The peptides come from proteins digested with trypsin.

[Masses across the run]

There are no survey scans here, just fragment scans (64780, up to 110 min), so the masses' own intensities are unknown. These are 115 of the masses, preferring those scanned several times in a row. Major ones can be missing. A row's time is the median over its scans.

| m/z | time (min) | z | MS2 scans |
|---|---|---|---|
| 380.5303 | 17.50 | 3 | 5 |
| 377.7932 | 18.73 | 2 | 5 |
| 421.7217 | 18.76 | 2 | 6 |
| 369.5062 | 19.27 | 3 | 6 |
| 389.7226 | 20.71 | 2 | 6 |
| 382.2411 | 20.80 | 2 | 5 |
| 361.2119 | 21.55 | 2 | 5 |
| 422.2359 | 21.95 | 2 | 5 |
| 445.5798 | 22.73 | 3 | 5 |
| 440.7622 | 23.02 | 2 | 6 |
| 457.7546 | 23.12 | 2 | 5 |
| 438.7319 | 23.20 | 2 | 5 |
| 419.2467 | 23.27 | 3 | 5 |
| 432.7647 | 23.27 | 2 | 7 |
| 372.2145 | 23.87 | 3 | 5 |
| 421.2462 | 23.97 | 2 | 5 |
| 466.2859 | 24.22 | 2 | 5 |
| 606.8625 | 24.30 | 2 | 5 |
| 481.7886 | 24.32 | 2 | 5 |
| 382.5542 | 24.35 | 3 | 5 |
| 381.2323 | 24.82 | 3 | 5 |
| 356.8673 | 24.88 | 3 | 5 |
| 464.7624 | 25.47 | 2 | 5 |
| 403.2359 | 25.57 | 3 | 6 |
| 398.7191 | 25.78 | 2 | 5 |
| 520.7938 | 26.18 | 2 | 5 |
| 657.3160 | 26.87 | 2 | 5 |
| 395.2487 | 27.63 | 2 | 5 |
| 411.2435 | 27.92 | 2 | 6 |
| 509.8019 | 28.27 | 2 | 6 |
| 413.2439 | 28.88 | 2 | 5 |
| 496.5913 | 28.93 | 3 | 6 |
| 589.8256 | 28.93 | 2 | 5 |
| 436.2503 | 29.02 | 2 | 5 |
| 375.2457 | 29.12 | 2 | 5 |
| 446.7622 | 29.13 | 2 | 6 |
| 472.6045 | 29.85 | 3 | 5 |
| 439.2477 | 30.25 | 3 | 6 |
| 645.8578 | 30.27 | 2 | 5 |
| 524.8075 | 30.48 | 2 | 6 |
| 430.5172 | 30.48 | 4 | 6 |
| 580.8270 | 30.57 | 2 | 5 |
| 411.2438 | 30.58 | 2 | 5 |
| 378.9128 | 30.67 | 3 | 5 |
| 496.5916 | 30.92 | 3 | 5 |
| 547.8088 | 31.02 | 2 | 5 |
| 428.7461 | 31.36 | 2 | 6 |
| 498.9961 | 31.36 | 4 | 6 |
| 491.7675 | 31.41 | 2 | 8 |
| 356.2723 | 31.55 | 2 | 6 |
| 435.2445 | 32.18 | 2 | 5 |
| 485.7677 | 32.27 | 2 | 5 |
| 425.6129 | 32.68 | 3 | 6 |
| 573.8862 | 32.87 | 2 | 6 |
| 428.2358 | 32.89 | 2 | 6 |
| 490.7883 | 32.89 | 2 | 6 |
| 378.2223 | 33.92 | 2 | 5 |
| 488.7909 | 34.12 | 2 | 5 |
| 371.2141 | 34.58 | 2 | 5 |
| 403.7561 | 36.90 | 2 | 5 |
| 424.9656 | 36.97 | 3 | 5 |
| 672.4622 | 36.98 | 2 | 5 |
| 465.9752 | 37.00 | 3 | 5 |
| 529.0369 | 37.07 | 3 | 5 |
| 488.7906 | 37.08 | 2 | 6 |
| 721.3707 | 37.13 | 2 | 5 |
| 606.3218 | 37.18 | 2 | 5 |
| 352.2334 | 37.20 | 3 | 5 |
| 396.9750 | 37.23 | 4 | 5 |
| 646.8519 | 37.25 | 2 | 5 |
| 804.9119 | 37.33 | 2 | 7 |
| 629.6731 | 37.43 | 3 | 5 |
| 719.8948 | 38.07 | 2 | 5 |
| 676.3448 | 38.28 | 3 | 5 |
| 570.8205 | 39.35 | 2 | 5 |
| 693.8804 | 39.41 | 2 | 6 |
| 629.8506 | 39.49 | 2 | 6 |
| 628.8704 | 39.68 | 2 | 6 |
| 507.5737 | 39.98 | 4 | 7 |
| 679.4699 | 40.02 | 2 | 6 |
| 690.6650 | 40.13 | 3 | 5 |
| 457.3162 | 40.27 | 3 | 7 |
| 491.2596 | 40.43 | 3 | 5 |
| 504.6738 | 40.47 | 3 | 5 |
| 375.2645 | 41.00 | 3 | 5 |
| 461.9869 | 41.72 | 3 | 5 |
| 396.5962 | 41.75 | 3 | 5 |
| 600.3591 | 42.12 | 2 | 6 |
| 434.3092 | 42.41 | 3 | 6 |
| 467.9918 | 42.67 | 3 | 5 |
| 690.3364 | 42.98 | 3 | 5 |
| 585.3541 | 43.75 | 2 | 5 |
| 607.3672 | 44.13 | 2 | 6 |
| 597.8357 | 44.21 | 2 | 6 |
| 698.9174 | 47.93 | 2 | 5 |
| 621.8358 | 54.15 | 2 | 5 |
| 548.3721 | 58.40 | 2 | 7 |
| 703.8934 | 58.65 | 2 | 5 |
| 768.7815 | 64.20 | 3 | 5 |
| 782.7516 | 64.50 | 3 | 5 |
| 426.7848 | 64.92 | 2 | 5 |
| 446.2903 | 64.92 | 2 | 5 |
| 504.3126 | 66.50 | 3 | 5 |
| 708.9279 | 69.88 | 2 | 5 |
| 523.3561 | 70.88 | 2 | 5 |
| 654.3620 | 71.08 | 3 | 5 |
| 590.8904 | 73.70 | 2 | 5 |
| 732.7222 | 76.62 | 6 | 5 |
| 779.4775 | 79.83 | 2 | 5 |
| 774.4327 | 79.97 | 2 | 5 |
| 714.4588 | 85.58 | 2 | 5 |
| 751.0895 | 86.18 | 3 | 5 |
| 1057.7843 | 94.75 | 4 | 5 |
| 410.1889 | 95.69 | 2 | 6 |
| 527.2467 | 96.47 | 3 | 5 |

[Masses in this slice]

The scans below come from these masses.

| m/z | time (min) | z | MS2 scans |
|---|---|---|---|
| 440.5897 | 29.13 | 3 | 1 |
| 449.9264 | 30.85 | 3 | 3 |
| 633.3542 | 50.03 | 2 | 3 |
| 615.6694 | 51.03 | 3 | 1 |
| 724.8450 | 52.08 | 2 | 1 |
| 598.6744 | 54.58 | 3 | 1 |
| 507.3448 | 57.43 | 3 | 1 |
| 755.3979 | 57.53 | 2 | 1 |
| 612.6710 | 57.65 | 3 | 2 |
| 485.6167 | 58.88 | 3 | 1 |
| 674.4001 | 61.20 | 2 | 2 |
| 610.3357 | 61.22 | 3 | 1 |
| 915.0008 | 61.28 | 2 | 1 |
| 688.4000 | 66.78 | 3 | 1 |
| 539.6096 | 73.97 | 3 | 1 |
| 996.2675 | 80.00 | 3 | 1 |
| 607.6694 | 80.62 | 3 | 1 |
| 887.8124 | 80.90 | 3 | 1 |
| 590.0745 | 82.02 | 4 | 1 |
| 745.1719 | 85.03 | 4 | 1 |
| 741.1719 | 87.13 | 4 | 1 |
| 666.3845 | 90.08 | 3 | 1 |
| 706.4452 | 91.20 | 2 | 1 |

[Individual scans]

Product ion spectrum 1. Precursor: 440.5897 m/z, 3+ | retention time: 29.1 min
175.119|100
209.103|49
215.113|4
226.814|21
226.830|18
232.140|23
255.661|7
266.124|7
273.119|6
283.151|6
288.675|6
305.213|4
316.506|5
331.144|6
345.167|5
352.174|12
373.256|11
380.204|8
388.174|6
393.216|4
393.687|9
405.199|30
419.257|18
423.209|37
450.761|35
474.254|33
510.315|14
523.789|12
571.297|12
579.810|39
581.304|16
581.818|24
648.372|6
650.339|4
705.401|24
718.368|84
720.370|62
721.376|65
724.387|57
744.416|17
Fragment assignments:
175.119	y_1
450.761	y_7++
474.254	b_5++
744.416	y_6
510.315	y_4
523.789	b_6++
373.256	y_3
255.661	y_4++
288.675	b_2++
305.213	cleaved tag
Match: (+304.21)-DRYAHVVR [very likely, 95%]

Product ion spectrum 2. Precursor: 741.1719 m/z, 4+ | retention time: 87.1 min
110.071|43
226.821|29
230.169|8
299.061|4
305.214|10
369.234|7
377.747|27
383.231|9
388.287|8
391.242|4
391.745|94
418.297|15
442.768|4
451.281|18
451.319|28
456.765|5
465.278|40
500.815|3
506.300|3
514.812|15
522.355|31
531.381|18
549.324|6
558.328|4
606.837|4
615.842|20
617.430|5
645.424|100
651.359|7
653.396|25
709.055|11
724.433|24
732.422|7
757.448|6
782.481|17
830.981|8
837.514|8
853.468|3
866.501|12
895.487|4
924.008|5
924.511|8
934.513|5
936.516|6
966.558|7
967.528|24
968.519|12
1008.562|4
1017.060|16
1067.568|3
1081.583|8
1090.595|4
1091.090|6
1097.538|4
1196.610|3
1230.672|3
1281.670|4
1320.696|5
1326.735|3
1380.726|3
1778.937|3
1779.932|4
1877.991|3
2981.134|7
Fragment assignments:
645.424	b_3
391.745	b_4++
110.071	immonium H
465.278	b_5++
522.355	y_2
451.319	y_1
653.396	y_3
967.528	y_12++
724.433	y_4
615.842	b_8++
531.381	b_2
782.481	b_4
1017.060	y_13++
514.812	b_6++
418.297	b_1
866.501	y_10++
709.055	b_13+++
305.214	cleaved tag
383.231	b_4-NH3++
1081.583	y_7
830.981	y_9++
837.514	y_5
924.511	y_11++ iso1
651.359	b_9++
966.558	y_6
1091.090	y_14++ iso1
549.324	b_7-H2O++
757.448	y_8++
924.008	y_11++
617.430	a_3
456.765	b_5-NH3++
558.328	b_7++
606.837	b_8-H2O++
1090.595	y_14++
506.300	b_6-NH3++
1230.672	b_8
Match: (+304.21)-ILNHFVSDAFK(+304.21)DELAMAK(+304.21) [near certain, 99%]

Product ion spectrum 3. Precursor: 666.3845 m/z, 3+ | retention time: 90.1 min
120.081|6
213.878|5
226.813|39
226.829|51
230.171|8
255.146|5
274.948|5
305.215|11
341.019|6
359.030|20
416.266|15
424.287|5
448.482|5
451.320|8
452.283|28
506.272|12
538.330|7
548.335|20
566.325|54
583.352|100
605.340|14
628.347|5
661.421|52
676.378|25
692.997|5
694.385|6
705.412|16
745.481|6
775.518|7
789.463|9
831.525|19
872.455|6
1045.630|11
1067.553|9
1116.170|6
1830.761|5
Fragment assignments:
661.421	b_4
676.378	y_6
548.335	b_3
831.525	b_6
605.340	y_5
506.272	y_4
1045.630	b_8
305.215	cleaved tag
789.463	y_7
1067.553	y_9
120.081	immonium F
255.146	y_2-NH3
Match: (+304.21)-TAALIGVDYLAVSFPR [near certain, 99%]

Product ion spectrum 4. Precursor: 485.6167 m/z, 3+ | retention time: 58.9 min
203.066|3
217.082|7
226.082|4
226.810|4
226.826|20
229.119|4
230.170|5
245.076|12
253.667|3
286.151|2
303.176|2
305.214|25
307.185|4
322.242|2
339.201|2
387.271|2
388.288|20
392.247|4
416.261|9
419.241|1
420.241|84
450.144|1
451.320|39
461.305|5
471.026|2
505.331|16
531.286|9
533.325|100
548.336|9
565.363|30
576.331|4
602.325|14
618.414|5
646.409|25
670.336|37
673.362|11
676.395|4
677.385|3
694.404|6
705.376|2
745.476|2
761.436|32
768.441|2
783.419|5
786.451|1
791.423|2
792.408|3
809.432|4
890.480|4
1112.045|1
Fragment assignments:
533.325	b_2
420.241	b_1
451.320	y_1
761.436	b_4
565.363	y_2
646.409	b_3
305.214	cleaved tag
505.331	a_2
245.076	internal DE
548.336	y_2-NH3
217.082	internal DE-CO
694.404	y_3
618.414	a_3
392.247	a_1
809.432	y_4
229.119	internal LD
890.480	b_5
676.395	y_3-H2O
792.408	y_4-NH3
677.385	y_3-NH3
791.423	y_4-H2O
Match: (+304.21)-DLLDENK(+304.21) [near certain, 99%]

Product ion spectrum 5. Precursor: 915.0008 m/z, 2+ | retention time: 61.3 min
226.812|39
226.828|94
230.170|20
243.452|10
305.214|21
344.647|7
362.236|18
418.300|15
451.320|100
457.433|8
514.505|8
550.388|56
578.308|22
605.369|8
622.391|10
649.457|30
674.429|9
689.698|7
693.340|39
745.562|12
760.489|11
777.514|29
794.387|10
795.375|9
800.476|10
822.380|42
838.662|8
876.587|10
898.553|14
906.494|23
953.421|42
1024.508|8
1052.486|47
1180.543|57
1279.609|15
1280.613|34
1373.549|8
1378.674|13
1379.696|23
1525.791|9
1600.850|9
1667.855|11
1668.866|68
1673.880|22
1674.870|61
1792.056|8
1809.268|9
Fragment assignments:
451.320	y_1
1180.543	b_8
550.388	y_2
1052.486	b_7
822.380	b_5
953.421	b_6
693.340	b_4
649.457	y_3
777.514	y_4
906.494	prec-NH3++
578.308	b_3
305.214	cleaved tag
362.236	b_1
1279.609	b_9
1378.674	b_10
760.489	y_4-NH3
876.587	y_5
794.387	a_5
Match: (+304.21)-GTDDEMVQVVK(+304.21) [near certain, 99%]

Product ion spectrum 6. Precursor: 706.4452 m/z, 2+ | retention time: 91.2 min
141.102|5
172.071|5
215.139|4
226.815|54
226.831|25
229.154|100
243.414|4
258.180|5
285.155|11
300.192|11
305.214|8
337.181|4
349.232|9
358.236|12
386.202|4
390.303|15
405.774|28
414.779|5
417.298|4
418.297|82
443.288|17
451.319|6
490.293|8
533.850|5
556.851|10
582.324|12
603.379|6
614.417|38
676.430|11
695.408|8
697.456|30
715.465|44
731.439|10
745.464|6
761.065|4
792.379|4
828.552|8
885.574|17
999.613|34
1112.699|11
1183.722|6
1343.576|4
Fragment assignments:
229.154	y_2
418.297	b_1
715.465	b_4
614.417	b_3
999.613	b_7
697.456	b_4-H2O
885.574	b_6
390.303	a_1
582.324	internal PVTLGN
1112.699	b_8
285.155	internal LGN
300.192	y_3
305.214	cleaved tag
828.552	b_5
1183.722	b_9
172.071	internal GN
215.139	internal TL
386.202	internal TLGN
Match: (+304.21)-IPVTLGNIAPL [near certain, 99%]

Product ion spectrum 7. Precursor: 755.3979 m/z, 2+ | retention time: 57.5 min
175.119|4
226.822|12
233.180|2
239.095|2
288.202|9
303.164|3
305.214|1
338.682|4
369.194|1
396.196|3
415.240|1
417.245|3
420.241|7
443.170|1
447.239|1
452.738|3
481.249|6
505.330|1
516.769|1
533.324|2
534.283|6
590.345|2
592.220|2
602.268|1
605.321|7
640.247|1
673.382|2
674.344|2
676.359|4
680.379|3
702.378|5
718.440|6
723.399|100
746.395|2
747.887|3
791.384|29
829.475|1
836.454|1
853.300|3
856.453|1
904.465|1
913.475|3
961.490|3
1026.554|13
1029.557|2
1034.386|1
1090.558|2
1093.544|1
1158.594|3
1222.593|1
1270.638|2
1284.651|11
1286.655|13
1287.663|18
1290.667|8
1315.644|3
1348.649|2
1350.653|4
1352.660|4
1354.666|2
Fragment assignments:
723.399	prec-CH4SO++
1026.554	y_10-CH4SO
288.202	y_2
420.241	b_1
175.119	y_1
1158.594	b_9-CH4SO
417.245	y_3
913.475	y_9-CH4SO
533.324	b_2
746.395	prec-H2O++
1029.557	b_8-CH4SO
590.345	b_3
673.382	b_4-CH4SO
1090.558	y_10
674.344	y_6
1222.593	b_9
505.330	a_2
305.214	cleaved tag
856.453	y_8-CH4SO
836.454	b_5
829.475	b_6-CH4SO
1093.544	b_8
Match: (+304.21)-DLGM(+15.99)VGAEELR [very likely, 90%]

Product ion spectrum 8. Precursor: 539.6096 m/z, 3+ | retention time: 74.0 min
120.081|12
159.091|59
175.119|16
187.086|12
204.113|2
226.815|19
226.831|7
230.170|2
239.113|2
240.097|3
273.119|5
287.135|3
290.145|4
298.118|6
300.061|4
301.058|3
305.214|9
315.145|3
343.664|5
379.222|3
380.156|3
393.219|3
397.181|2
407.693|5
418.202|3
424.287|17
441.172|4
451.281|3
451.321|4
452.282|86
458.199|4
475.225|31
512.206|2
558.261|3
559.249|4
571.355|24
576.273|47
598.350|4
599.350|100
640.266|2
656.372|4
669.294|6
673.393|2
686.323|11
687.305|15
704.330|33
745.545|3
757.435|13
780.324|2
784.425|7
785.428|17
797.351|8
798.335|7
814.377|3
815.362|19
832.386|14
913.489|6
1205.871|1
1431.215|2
Fragment assignments:
599.350	b_2
452.282	b_1
159.091	immonium W
576.273	y_5
704.330	y_6
475.225	y_4
571.355	a_2
815.362	y_7-NH3
785.428	b_3
424.287	a_1
175.119	y_1
687.305	y_6-NH3
832.386	y_7
757.435	a_3
120.081	immonium F
686.323	y_6-H2O
305.214	cleaved tag
913.489	b_4
273.119	y_2-NH3
343.664	y_6-H2O++
407.693	y_7-H2O++
458.199	y_4-NH3
559.249	y_5-NH3
290.145	y_2
814.377	y_7-H2O
287.135	internal QTG
418.202	y_3
558.261	y_5-H2O
315.145	internal WQ
Match: (+304.21)-FFWQQTGQDR [near certain, 99%]

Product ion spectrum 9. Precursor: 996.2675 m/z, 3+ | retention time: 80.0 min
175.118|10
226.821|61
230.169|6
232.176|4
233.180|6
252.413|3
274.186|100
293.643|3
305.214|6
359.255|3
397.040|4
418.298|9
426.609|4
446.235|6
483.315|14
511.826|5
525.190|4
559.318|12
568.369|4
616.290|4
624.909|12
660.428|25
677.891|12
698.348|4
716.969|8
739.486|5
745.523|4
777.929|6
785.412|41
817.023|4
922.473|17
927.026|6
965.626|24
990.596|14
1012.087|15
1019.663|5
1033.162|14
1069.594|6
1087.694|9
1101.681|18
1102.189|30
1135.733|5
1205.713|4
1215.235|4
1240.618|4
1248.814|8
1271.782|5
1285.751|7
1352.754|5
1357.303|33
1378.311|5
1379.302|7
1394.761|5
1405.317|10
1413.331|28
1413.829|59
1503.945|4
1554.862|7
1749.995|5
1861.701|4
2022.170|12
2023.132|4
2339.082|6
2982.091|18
Fragment assignments:
274.186	y_2
785.412	y_7
1357.303	b_17++
1102.189	b_12++ iso1
660.428	b_7++
965.626	b_3
1101.681	b_12++
922.473	y_8
990.596	prec-NH3+++
1033.162	b_11++
483.315	b_3++
677.891	y_9++
624.909	b_6++
2022.170	y_16
559.318	y_5
175.118	y_1
418.298	b_1
716.969	b_8++
1248.814	b_6
1554.862	y_11
305.214	cleaved tag
777.929	y_11++
446.235	y_4
511.826	b_4++
1135.733	b_5
568.369	b_5++
Match: (+304.21)-LK(+304.21)DGLLAIAEK(+304.21)HPEIGDVR [near certain, 99%]

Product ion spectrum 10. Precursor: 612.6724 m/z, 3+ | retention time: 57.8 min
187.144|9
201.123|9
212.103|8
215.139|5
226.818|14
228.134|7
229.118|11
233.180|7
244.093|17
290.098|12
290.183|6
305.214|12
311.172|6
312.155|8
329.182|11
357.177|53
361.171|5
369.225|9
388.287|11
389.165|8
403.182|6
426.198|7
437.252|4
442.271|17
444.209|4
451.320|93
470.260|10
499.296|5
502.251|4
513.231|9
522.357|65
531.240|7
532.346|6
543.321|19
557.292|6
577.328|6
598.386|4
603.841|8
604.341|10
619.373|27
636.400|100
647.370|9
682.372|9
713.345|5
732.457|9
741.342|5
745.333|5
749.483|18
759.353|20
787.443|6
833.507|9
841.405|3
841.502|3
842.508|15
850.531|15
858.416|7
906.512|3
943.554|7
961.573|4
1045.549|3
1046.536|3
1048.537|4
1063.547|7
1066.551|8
Fragment assignments:
636.400	y_3
451.320	y_1
522.357	y_2
357.177	b_3
619.373	y_3-NH3
759.353	b_7
749.483	y_4
244.093	internal DQ
850.531	y_5
290.098	internal SSD
305.214	cleaved tag
229.118	b_2
329.182	a_3
470.260	b_4
201.123	a_2
833.507	y_5-NH3
732.457	y_4-NH3
187.144	internal TL-CO
389.165	internal SSDV
228.134	internal VQ
858.416	b_8
557.292	b_5
403.182	internal LSSD
215.139	internal TL
741.342	b_7-H2O
444.209	internal DQLS
Match: IDQLSSDVQTLNAK(+304.21) [near certain, 99%]

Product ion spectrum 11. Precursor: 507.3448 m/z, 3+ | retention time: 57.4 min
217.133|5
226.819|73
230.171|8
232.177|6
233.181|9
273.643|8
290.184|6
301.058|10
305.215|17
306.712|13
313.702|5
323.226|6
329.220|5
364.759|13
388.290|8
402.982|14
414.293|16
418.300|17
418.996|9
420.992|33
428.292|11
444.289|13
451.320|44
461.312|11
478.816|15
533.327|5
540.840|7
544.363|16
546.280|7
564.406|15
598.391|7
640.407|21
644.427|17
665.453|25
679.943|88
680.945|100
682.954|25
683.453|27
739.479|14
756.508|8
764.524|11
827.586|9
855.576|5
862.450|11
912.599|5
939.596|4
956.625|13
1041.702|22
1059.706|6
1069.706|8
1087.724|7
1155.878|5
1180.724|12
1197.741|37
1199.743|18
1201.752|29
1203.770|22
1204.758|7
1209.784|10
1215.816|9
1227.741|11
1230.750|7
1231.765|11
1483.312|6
Fragment assignments:
451.320	y_1
665.453	y_3
1041.702	y_7-H2O
640.407	b_3-NH3
305.215	cleaved tag
478.816	b_6++
564.406	y_2
739.479	b_4-NH3
956.625	b_6
764.524	y_4
428.292	b_5++
461.312	b_1
827.586	a_5
1069.706	b_7
756.508	b_4
1059.706	y_7
855.576	b_5
329.220	b_3++
939.596	b_6-NH3
Match: (+304.21)-RPVVVTLK(+304.21) [near certain, 99%]

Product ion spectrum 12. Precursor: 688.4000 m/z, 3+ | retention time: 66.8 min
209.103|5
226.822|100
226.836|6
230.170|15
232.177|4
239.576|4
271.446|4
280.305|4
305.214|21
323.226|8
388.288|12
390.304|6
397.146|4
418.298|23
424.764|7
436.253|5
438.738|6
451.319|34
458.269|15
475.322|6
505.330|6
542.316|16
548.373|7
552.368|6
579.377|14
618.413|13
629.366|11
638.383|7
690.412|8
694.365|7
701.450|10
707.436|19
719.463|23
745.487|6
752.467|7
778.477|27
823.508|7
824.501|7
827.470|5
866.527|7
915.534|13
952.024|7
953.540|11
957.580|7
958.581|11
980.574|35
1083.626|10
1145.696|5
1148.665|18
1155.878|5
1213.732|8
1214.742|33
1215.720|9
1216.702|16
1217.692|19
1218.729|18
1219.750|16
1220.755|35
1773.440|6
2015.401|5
Fragment assignments:
980.574	b_6
451.319	y_1
778.477	y_4
418.298	b_1
719.463	b_4
305.214	cleaved tag
707.436	y_3
1148.665	b_8
542.316	y_7++
458.269	y_5++
579.377	y_2
915.534	y_5
618.413	b_3
701.450	b_4-H2O
1083.626	y_7
690.412	y_3-NH3
866.527	b_5
505.330	b_2
390.304	a_1
Match: (+304.21)-LSLTFNPAHAQQK(+304.21) [near certain, 99%]

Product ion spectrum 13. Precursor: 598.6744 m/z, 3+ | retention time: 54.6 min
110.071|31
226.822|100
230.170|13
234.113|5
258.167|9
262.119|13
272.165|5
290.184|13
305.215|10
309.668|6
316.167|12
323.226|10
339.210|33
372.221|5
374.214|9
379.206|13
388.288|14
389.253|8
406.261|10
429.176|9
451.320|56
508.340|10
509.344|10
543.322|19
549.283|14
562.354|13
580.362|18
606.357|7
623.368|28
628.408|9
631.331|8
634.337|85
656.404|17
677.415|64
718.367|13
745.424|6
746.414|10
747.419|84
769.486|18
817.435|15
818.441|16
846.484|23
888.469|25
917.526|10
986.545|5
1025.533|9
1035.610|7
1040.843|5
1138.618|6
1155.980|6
Fragment assignments:
110.071	immonium H
888.469	y_9
543.322	b_2
769.486	b_4
656.404	b_3
817.435	y_8
718.367	y_7
305.215	cleaved tag
406.261	b_1
1025.533	y_10
628.408	a_3
1138.618	y_11
272.165	b_2++
Match: (+304.21)-THLLHAVGNGIMAR [near certain, 99%]
Further peaks fit a co-eluting peptide: (+304.21)-AEEIVASNPEK(+304.21), 3+, precursor 599.01. Ions: y_1 451.320, y_2 580.362, b_3 634.337, y_3 677.415, b_4 747.419, b_5 846.484, b_6 917.526

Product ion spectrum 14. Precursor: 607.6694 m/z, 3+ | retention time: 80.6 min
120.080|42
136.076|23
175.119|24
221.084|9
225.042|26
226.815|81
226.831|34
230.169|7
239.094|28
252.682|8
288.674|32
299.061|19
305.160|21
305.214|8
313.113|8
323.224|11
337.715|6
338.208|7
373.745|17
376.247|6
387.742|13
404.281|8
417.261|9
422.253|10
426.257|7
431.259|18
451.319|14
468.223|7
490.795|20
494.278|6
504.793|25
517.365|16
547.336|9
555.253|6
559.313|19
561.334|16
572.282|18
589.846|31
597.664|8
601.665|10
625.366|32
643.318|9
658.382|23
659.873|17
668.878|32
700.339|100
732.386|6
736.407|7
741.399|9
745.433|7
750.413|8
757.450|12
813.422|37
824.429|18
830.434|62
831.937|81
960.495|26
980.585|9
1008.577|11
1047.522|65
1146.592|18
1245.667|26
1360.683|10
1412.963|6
Fragment assignments:
700.339	y_6
1047.522	y_9
120.080	immonium F
813.422	y_7
625.366	b_9++
288.674	b_2++
668.878	b_10++
589.846	b_8++
1245.667	y_11
960.495	y_8
504.793	b_6++
175.119	y_1
658.382	b_3-NH3
136.076	immonium Y
305.160	y_2-NH3
559.313	b_2-NH3
431.259	b_5++
1146.592	y_10
572.282	y_4
659.873	b_10-H2O++
561.334	b_7++
387.742	b_4++
757.450	b_4-NH3
1008.577	b_6
1360.683	y_12
422.253	b_5-H2O++
601.665	prec-H2O+++
643.318	y_5
980.585	a_6
741.399	b_11-H2O++
305.214	cleaved tag
750.413	b_11++
468.223	y_3-NH3
338.208	b_3++
555.253	y_4-NH3
Match: (+304.21)-RDVVSFLGASYFR [near certain, 99%]

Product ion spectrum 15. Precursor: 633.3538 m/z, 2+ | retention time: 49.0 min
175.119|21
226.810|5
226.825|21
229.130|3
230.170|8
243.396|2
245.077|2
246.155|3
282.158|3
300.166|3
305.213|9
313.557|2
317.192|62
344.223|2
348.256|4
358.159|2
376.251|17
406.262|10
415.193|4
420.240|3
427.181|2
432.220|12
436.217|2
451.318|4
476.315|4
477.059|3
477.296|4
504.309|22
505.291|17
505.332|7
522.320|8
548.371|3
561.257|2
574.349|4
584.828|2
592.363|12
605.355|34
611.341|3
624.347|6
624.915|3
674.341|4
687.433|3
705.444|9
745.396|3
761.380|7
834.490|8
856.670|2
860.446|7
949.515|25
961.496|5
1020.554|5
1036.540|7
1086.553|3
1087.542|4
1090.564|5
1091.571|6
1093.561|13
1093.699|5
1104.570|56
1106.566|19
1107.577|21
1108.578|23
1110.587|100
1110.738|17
Fragment assignments:
317.192	y_3
949.515	b_6
175.119	y_1
432.220	y_4
592.363	b_3
406.262	b_1
705.444	b_4
305.213	cleaved tag
834.490	b_5
505.332	b_2
860.446	y_8
761.380	y_7
624.347	prec-H2O++
1020.554	b_7
574.349	b_3-H2O
415.193	y_4-NH3
674.341	y_6
229.130	y_2-NH3
687.433	b_4-H2O
300.166	y_3-NH3
246.155	y_2
561.257	y_5
358.159	internal LED
Match: (+304.21)-TVSLEDAAR [near certain, 99%]

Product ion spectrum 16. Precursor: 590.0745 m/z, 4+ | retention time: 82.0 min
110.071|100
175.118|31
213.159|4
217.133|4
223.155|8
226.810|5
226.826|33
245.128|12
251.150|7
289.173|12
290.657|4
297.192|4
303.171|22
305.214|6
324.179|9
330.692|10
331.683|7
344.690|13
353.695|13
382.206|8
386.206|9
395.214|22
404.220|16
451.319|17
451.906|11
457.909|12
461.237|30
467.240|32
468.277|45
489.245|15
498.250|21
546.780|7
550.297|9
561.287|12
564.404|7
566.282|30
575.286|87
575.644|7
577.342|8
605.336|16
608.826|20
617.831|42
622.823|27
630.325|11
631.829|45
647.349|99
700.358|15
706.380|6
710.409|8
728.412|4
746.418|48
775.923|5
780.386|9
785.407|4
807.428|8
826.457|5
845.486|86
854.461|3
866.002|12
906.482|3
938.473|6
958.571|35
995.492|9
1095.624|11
Fragment assignments:
110.071	immonium H
647.349	y_5
575.286	b_8++
845.486	y_7
746.418	y_6
631.829	b_9++
468.277	b_1
958.571	y_8
467.240	b_10+++
175.118	y_1
566.282	b_8-H2O++
622.823	b_9-H2O++
303.171	b_2++
395.214	b_4-H2O++
498.250	b_6++
605.336	b_2
404.220	b_4++
700.358	b_10++
489.245	b_6-H2O++
353.695	b_3++
344.690	b_3-H2O++
245.128	internal PF
630.325	y_5-NH3
1095.624	y_9
995.492	b_6
550.297	y_4
324.179	y_5++
386.206	y_3-NH3
710.409	y_13++
577.342	a_2
807.428	b_4
223.155	internal LH-CO
546.780	b_7++
251.150	internal LH
305.214	cleaved tag
938.473	b_5
706.380	b_3
775.923	y_14++
826.457	y_15++
217.133	internal PF-CO
213.159	internal IV
728.412	y_6-H2O
Match: (+304.21)-YHTTMGPGLHIVVPFIDR [near certain, 99%]

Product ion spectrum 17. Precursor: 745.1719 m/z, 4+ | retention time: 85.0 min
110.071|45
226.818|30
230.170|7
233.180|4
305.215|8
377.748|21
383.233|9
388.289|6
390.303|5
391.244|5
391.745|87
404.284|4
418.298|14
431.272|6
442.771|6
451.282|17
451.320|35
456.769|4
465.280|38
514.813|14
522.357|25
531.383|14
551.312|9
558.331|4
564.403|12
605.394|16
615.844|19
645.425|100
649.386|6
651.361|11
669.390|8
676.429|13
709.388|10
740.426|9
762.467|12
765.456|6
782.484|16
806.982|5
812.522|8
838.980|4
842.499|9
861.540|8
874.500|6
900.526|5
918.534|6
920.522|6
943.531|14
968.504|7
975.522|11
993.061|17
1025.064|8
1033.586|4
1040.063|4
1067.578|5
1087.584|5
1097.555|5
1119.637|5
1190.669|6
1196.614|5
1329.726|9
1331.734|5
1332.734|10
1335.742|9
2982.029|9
Compared with scan 2, the neutral mass is about 16.00 Da heavier. Recurring here: that scan's b_4++, b_5++, b_6++, b_7++, b_8++, b_9++, y_1 and y_2. Shifted by that mass, divided by the ion's charge: scan 2's y_3 to 669.390, y_4 to 740.426, y_9++ to 838.980, y_10++ to 874.500, y_12++ to 975.522.
Fragment assignments:
645.425	b_3
391.745	b_4++
110.071	immonium H
465.280	b_5++
451.320	y_1
522.357	y_2
615.844	b_8++
993.061	y_13-CH4SO++
782.484	b_4
605.394	y_3-CH4SO
531.383	b_2
943.531	y_12-CH4SO++
418.298	b_1
514.813	b_6++
676.429	y_4-CH4SO
651.361	b_9++
975.522	y_12++
740.426	y_4
842.499	y_10-CH4SO++
383.233	b_4-NH3++
1025.064	y_13++
669.390	y_3
305.215	cleaved tag
874.500	y_10++
390.303	a_1
806.982	y_9-CH4SO++
1033.586	y_7-CH4SO
558.331	b_7++
838.980	y_9++
456.769	b_5-NH3++
Match: (+304.21)-ILNHFVSDAFK(+304.21)DELAM(+15.99)AK(+304.21) [near certain, 99%]
Further peaks fit a co-eluting peptide: (+304.21)-GSLSIVNSGAYATFLK(+304.21), 3+, precursor 746.10. Ions: y_2 564.403, b_4 649.386, b_5 762.467, y_4 812.522, b_6 861.540, b_9 1119.637, b_10 1190.669

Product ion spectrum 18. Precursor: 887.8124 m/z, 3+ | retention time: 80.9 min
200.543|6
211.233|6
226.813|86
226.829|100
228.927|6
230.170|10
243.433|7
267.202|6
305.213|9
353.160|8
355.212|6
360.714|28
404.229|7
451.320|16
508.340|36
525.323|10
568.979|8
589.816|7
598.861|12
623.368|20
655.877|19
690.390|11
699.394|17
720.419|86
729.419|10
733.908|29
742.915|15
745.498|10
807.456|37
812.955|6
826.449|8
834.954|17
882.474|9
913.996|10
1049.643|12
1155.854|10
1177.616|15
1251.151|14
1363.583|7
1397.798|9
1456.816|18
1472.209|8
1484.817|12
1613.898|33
Fragment assignments:
720.419	y_4
807.456	y_5
508.340	y_2
733.908	b_11-H2O++
360.714	y_4++
623.368	y_3
655.877	b_9++
1456.816	a_11
834.954	b_13++
699.394	b_10++
451.320	y_1
1177.616	y_8
742.915	b_11++
1484.817	b_11
1049.643	b_7
598.861	b_8++
690.390	b_10-H2O++
525.323	b_7++
1397.798	b_10
305.213	cleaved tag
826.449	b_13-NH3++
404.229	y_5++
Match: (+304.21)-RITFAGVFNSSPSWSPDGK(+304.21) [near certain, 99%]

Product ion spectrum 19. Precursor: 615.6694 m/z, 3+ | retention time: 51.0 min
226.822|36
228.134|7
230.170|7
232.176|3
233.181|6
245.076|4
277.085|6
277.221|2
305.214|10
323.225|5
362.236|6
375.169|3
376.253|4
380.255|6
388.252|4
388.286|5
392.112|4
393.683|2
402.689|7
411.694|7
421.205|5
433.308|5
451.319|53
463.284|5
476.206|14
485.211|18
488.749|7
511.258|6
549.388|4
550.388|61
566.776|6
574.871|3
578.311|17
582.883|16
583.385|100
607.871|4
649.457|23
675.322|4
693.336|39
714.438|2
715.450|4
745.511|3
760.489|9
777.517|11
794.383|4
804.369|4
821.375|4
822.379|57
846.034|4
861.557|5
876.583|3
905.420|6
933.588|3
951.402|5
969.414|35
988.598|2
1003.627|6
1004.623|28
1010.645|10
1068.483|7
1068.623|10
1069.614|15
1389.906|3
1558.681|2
Relative to scan 5, the neutral mass is about 16.00 Da heavier. The peaks in common include that scan's b_3, b_4, b_5, y_1, y_2, y_3, y_4 and y_5. Moved by the same mass: scan 5's b_6 to 969.414, b_7 to 1068.483.
Fragment assignments:
550.388	y_2
822.379	b_5
451.319	y_1
693.336	b_4
969.414	b_6
649.457	y_3
578.311	b_3
777.517	y_4
305.214	cleaved tag
760.489	y_4-NH3
1068.483	b_7
228.134	internal VQ
905.420	b_6-CH4SO
277.085	internal EM(+15.99)
362.236	b_1
463.284	b_2
433.308	y_1-H2O
951.402	b_6-H2O
804.369	b_5-H2O
794.383	a_5
245.076	internal DE
675.322	b_4-H2O
392.112	internal DEM(+15.99)
375.169	internal M(+15.99)VQ
876.583	y_5
Match: (+304.21)-GTDDEM(+15.99)VQVVK(+304.21) [near certain, 99%]

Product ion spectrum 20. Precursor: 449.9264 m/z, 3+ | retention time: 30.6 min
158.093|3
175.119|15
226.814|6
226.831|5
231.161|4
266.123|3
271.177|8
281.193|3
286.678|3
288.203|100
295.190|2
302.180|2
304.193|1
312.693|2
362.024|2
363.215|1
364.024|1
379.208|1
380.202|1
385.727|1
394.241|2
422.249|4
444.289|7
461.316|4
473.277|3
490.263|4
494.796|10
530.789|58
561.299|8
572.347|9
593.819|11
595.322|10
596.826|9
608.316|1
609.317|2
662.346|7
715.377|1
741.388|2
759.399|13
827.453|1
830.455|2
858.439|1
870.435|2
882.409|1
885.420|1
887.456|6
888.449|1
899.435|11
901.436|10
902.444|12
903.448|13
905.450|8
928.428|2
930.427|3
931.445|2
Fragment assignments:
288.203	y_2
530.789	b_7++
175.119	y_1
759.399	y_7
572.347	b_2-NH3
271.177	y_2-NH3
561.299	y_5
662.346	y_6
887.456	y_8
231.161	b_1++
490.263	y_4
461.316	b_1
473.277	b_6++
158.093	y_1-NH3
286.678	b_2-NH3++
870.435	y_8-NH3
741.388	y_7-H2O
394.241	b_4++
295.190	b_2++
385.727	b_4-NH3++
380.202	y_7++
Match: (+304.21)-RQPTASDLR [near certain, 99%]

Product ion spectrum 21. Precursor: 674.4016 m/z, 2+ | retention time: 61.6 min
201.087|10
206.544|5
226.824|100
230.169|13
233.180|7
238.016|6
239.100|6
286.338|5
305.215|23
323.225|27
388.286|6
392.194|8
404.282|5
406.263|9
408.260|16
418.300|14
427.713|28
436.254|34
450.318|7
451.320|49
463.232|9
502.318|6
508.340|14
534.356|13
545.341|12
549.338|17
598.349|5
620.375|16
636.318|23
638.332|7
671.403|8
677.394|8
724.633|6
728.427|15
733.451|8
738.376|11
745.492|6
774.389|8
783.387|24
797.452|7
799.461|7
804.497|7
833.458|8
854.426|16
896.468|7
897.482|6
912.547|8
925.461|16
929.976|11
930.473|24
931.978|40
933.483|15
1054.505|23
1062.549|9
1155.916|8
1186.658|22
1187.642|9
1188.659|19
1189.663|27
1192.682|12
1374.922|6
Fragment assignments:
451.320	y_1
436.254	b_1
305.215	cleaved tag
549.338	b_2
620.375	b_3
408.260	a_1
728.427	y_4
508.340	y_2
677.394	b_4
912.547	y_6
671.403	y_3
799.461	y_5
897.482	b_6
Match: (+304.21)-MLAGYGK(+304.21) [near certain, 99%]

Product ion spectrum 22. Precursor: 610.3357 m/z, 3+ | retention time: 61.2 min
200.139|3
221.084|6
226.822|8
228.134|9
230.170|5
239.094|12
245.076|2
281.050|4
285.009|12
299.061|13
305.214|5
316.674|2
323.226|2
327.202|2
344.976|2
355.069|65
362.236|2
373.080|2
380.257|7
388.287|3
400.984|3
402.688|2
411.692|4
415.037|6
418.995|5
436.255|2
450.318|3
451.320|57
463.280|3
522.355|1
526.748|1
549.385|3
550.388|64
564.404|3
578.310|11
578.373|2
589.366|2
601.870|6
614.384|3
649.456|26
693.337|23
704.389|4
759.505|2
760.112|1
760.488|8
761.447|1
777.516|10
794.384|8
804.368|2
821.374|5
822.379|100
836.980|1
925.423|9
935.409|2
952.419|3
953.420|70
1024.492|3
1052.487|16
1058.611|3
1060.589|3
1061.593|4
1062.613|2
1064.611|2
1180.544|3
The same neutral mass as scan 5, in a different charge state and at about the same time. Recurring here: that scan's b_5, b_6, b_7, b_8, y_1, y_2, y_3 and y_4.
Fragment assignments:
822.379	b_5
953.420	b_6
550.388	y_2
451.320	y_1
649.456	y_3
693.337	b_4
1052.487	b_7
578.310	b_3
777.516	y_4
925.423	a_6
228.134	internal VQ
760.488	y_4-NH3
794.384	a_5
305.214	cleaved tag
1024.492	a_7
200.139	internal VQ-CO
463.280	b_2
1180.544	b_8
245.076	internal DE
804.368	b_5-H2O
935.409	b_6-H2O
362.236	b_1
327.202	internal VQV
759.505	y_4-H2O
Match: (+304.21)-GTDDEMVQVVK(+304.21) [near certain, 99%]

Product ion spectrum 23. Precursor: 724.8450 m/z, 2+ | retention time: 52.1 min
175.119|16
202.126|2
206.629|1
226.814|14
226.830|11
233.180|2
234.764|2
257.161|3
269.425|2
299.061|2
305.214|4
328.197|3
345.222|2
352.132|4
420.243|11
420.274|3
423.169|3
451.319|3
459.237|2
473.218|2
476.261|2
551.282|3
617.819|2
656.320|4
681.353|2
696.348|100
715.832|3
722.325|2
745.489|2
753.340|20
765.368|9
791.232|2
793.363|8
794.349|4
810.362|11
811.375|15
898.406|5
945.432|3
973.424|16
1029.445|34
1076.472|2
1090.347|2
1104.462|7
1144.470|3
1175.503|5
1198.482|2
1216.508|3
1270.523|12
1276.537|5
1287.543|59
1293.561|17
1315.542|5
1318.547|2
Fragment assignments:
696.348	y_6
1029.445	y_9
753.340	b_4
175.119	y_1
973.424	b_6
811.375	y_7
420.243	b_1
810.362	b_5
1104.462	b_7
1175.503	b_8
898.406	y_8
794.349	y_7-NH3
305.214	cleaved tag
352.132	internal GYM
715.832	prec-H2O++
423.169	internal GYMA
257.161	y_2-NH3
551.282	b_2
945.432	a_6
328.197	y_3-NH3
345.222	y_3
1076.472	a_7
476.261	y_4
459.237	y_4-NH3
Match: (+304.21)-DMSN(+0.98)GYMAVR [near certain, 99%]

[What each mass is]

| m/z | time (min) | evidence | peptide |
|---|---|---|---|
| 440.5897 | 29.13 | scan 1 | (+304.21)-DRYAHVVR |
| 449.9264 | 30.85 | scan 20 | (+304.21)-RQPTASDLR |
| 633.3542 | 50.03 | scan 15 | (+304.21)-TVSLEDAAR |
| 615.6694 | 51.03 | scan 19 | (+304.21)-GTDDEM(+15.99)VQVVK(+304.21) |
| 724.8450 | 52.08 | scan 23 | (+304.21)-DMSN(+0.98)GYMAVR |
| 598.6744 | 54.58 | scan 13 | (+304.21)-THLLHAVGNGIMAR |
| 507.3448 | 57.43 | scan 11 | (+304.21)-RPVVVTLK(+304.21) |
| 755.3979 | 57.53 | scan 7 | (+304.21)-DLGM(+15.99)VGAEELR |
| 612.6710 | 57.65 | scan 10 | IDQLSSDVQTLNAK(+304.21) |
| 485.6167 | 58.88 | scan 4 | (+304.21)-DLLDENK(+304.21) |
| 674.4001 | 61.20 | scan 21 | (+304.21)-MLAGYGK(+304.21) |
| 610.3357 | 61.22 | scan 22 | (+304.21)-GTDDEMVQVVK(+304.21) |
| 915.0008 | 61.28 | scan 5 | (+304.21)-GTDDEMVQVVK(+304.21) |
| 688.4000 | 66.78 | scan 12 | (+304.21)-LSLTFNPAHAQQK(+304.21) |
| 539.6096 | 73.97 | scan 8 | (+304.21)-FFWQQTGQDR |
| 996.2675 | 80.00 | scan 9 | (+304.21)-LK(+304.21)DGLLAIAEK(+304.21)HPEIGDVR |
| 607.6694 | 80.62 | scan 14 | (+304.21)-RDVVSFLGASYFR |
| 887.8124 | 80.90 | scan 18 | (+304.21)-RITFAGVFNSSPSWSPDGK(+304.21) |
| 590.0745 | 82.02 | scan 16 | (+304.21)-YHTTMGPGLHIVVPFIDR |
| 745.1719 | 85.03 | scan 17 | (+304.21)-ILNHFVSDAFK(+304.21)DELAM(+15.99)AK(+304.21) |
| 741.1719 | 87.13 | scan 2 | (+304.21)-ILNHFVSDAFK(+304.21)DELAMAK(+304.21) |
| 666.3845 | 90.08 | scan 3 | (+304.21)-TAALIGVDYLAVSFPR |
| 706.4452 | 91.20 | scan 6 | (+304.21)-IPVTLGNIAPL |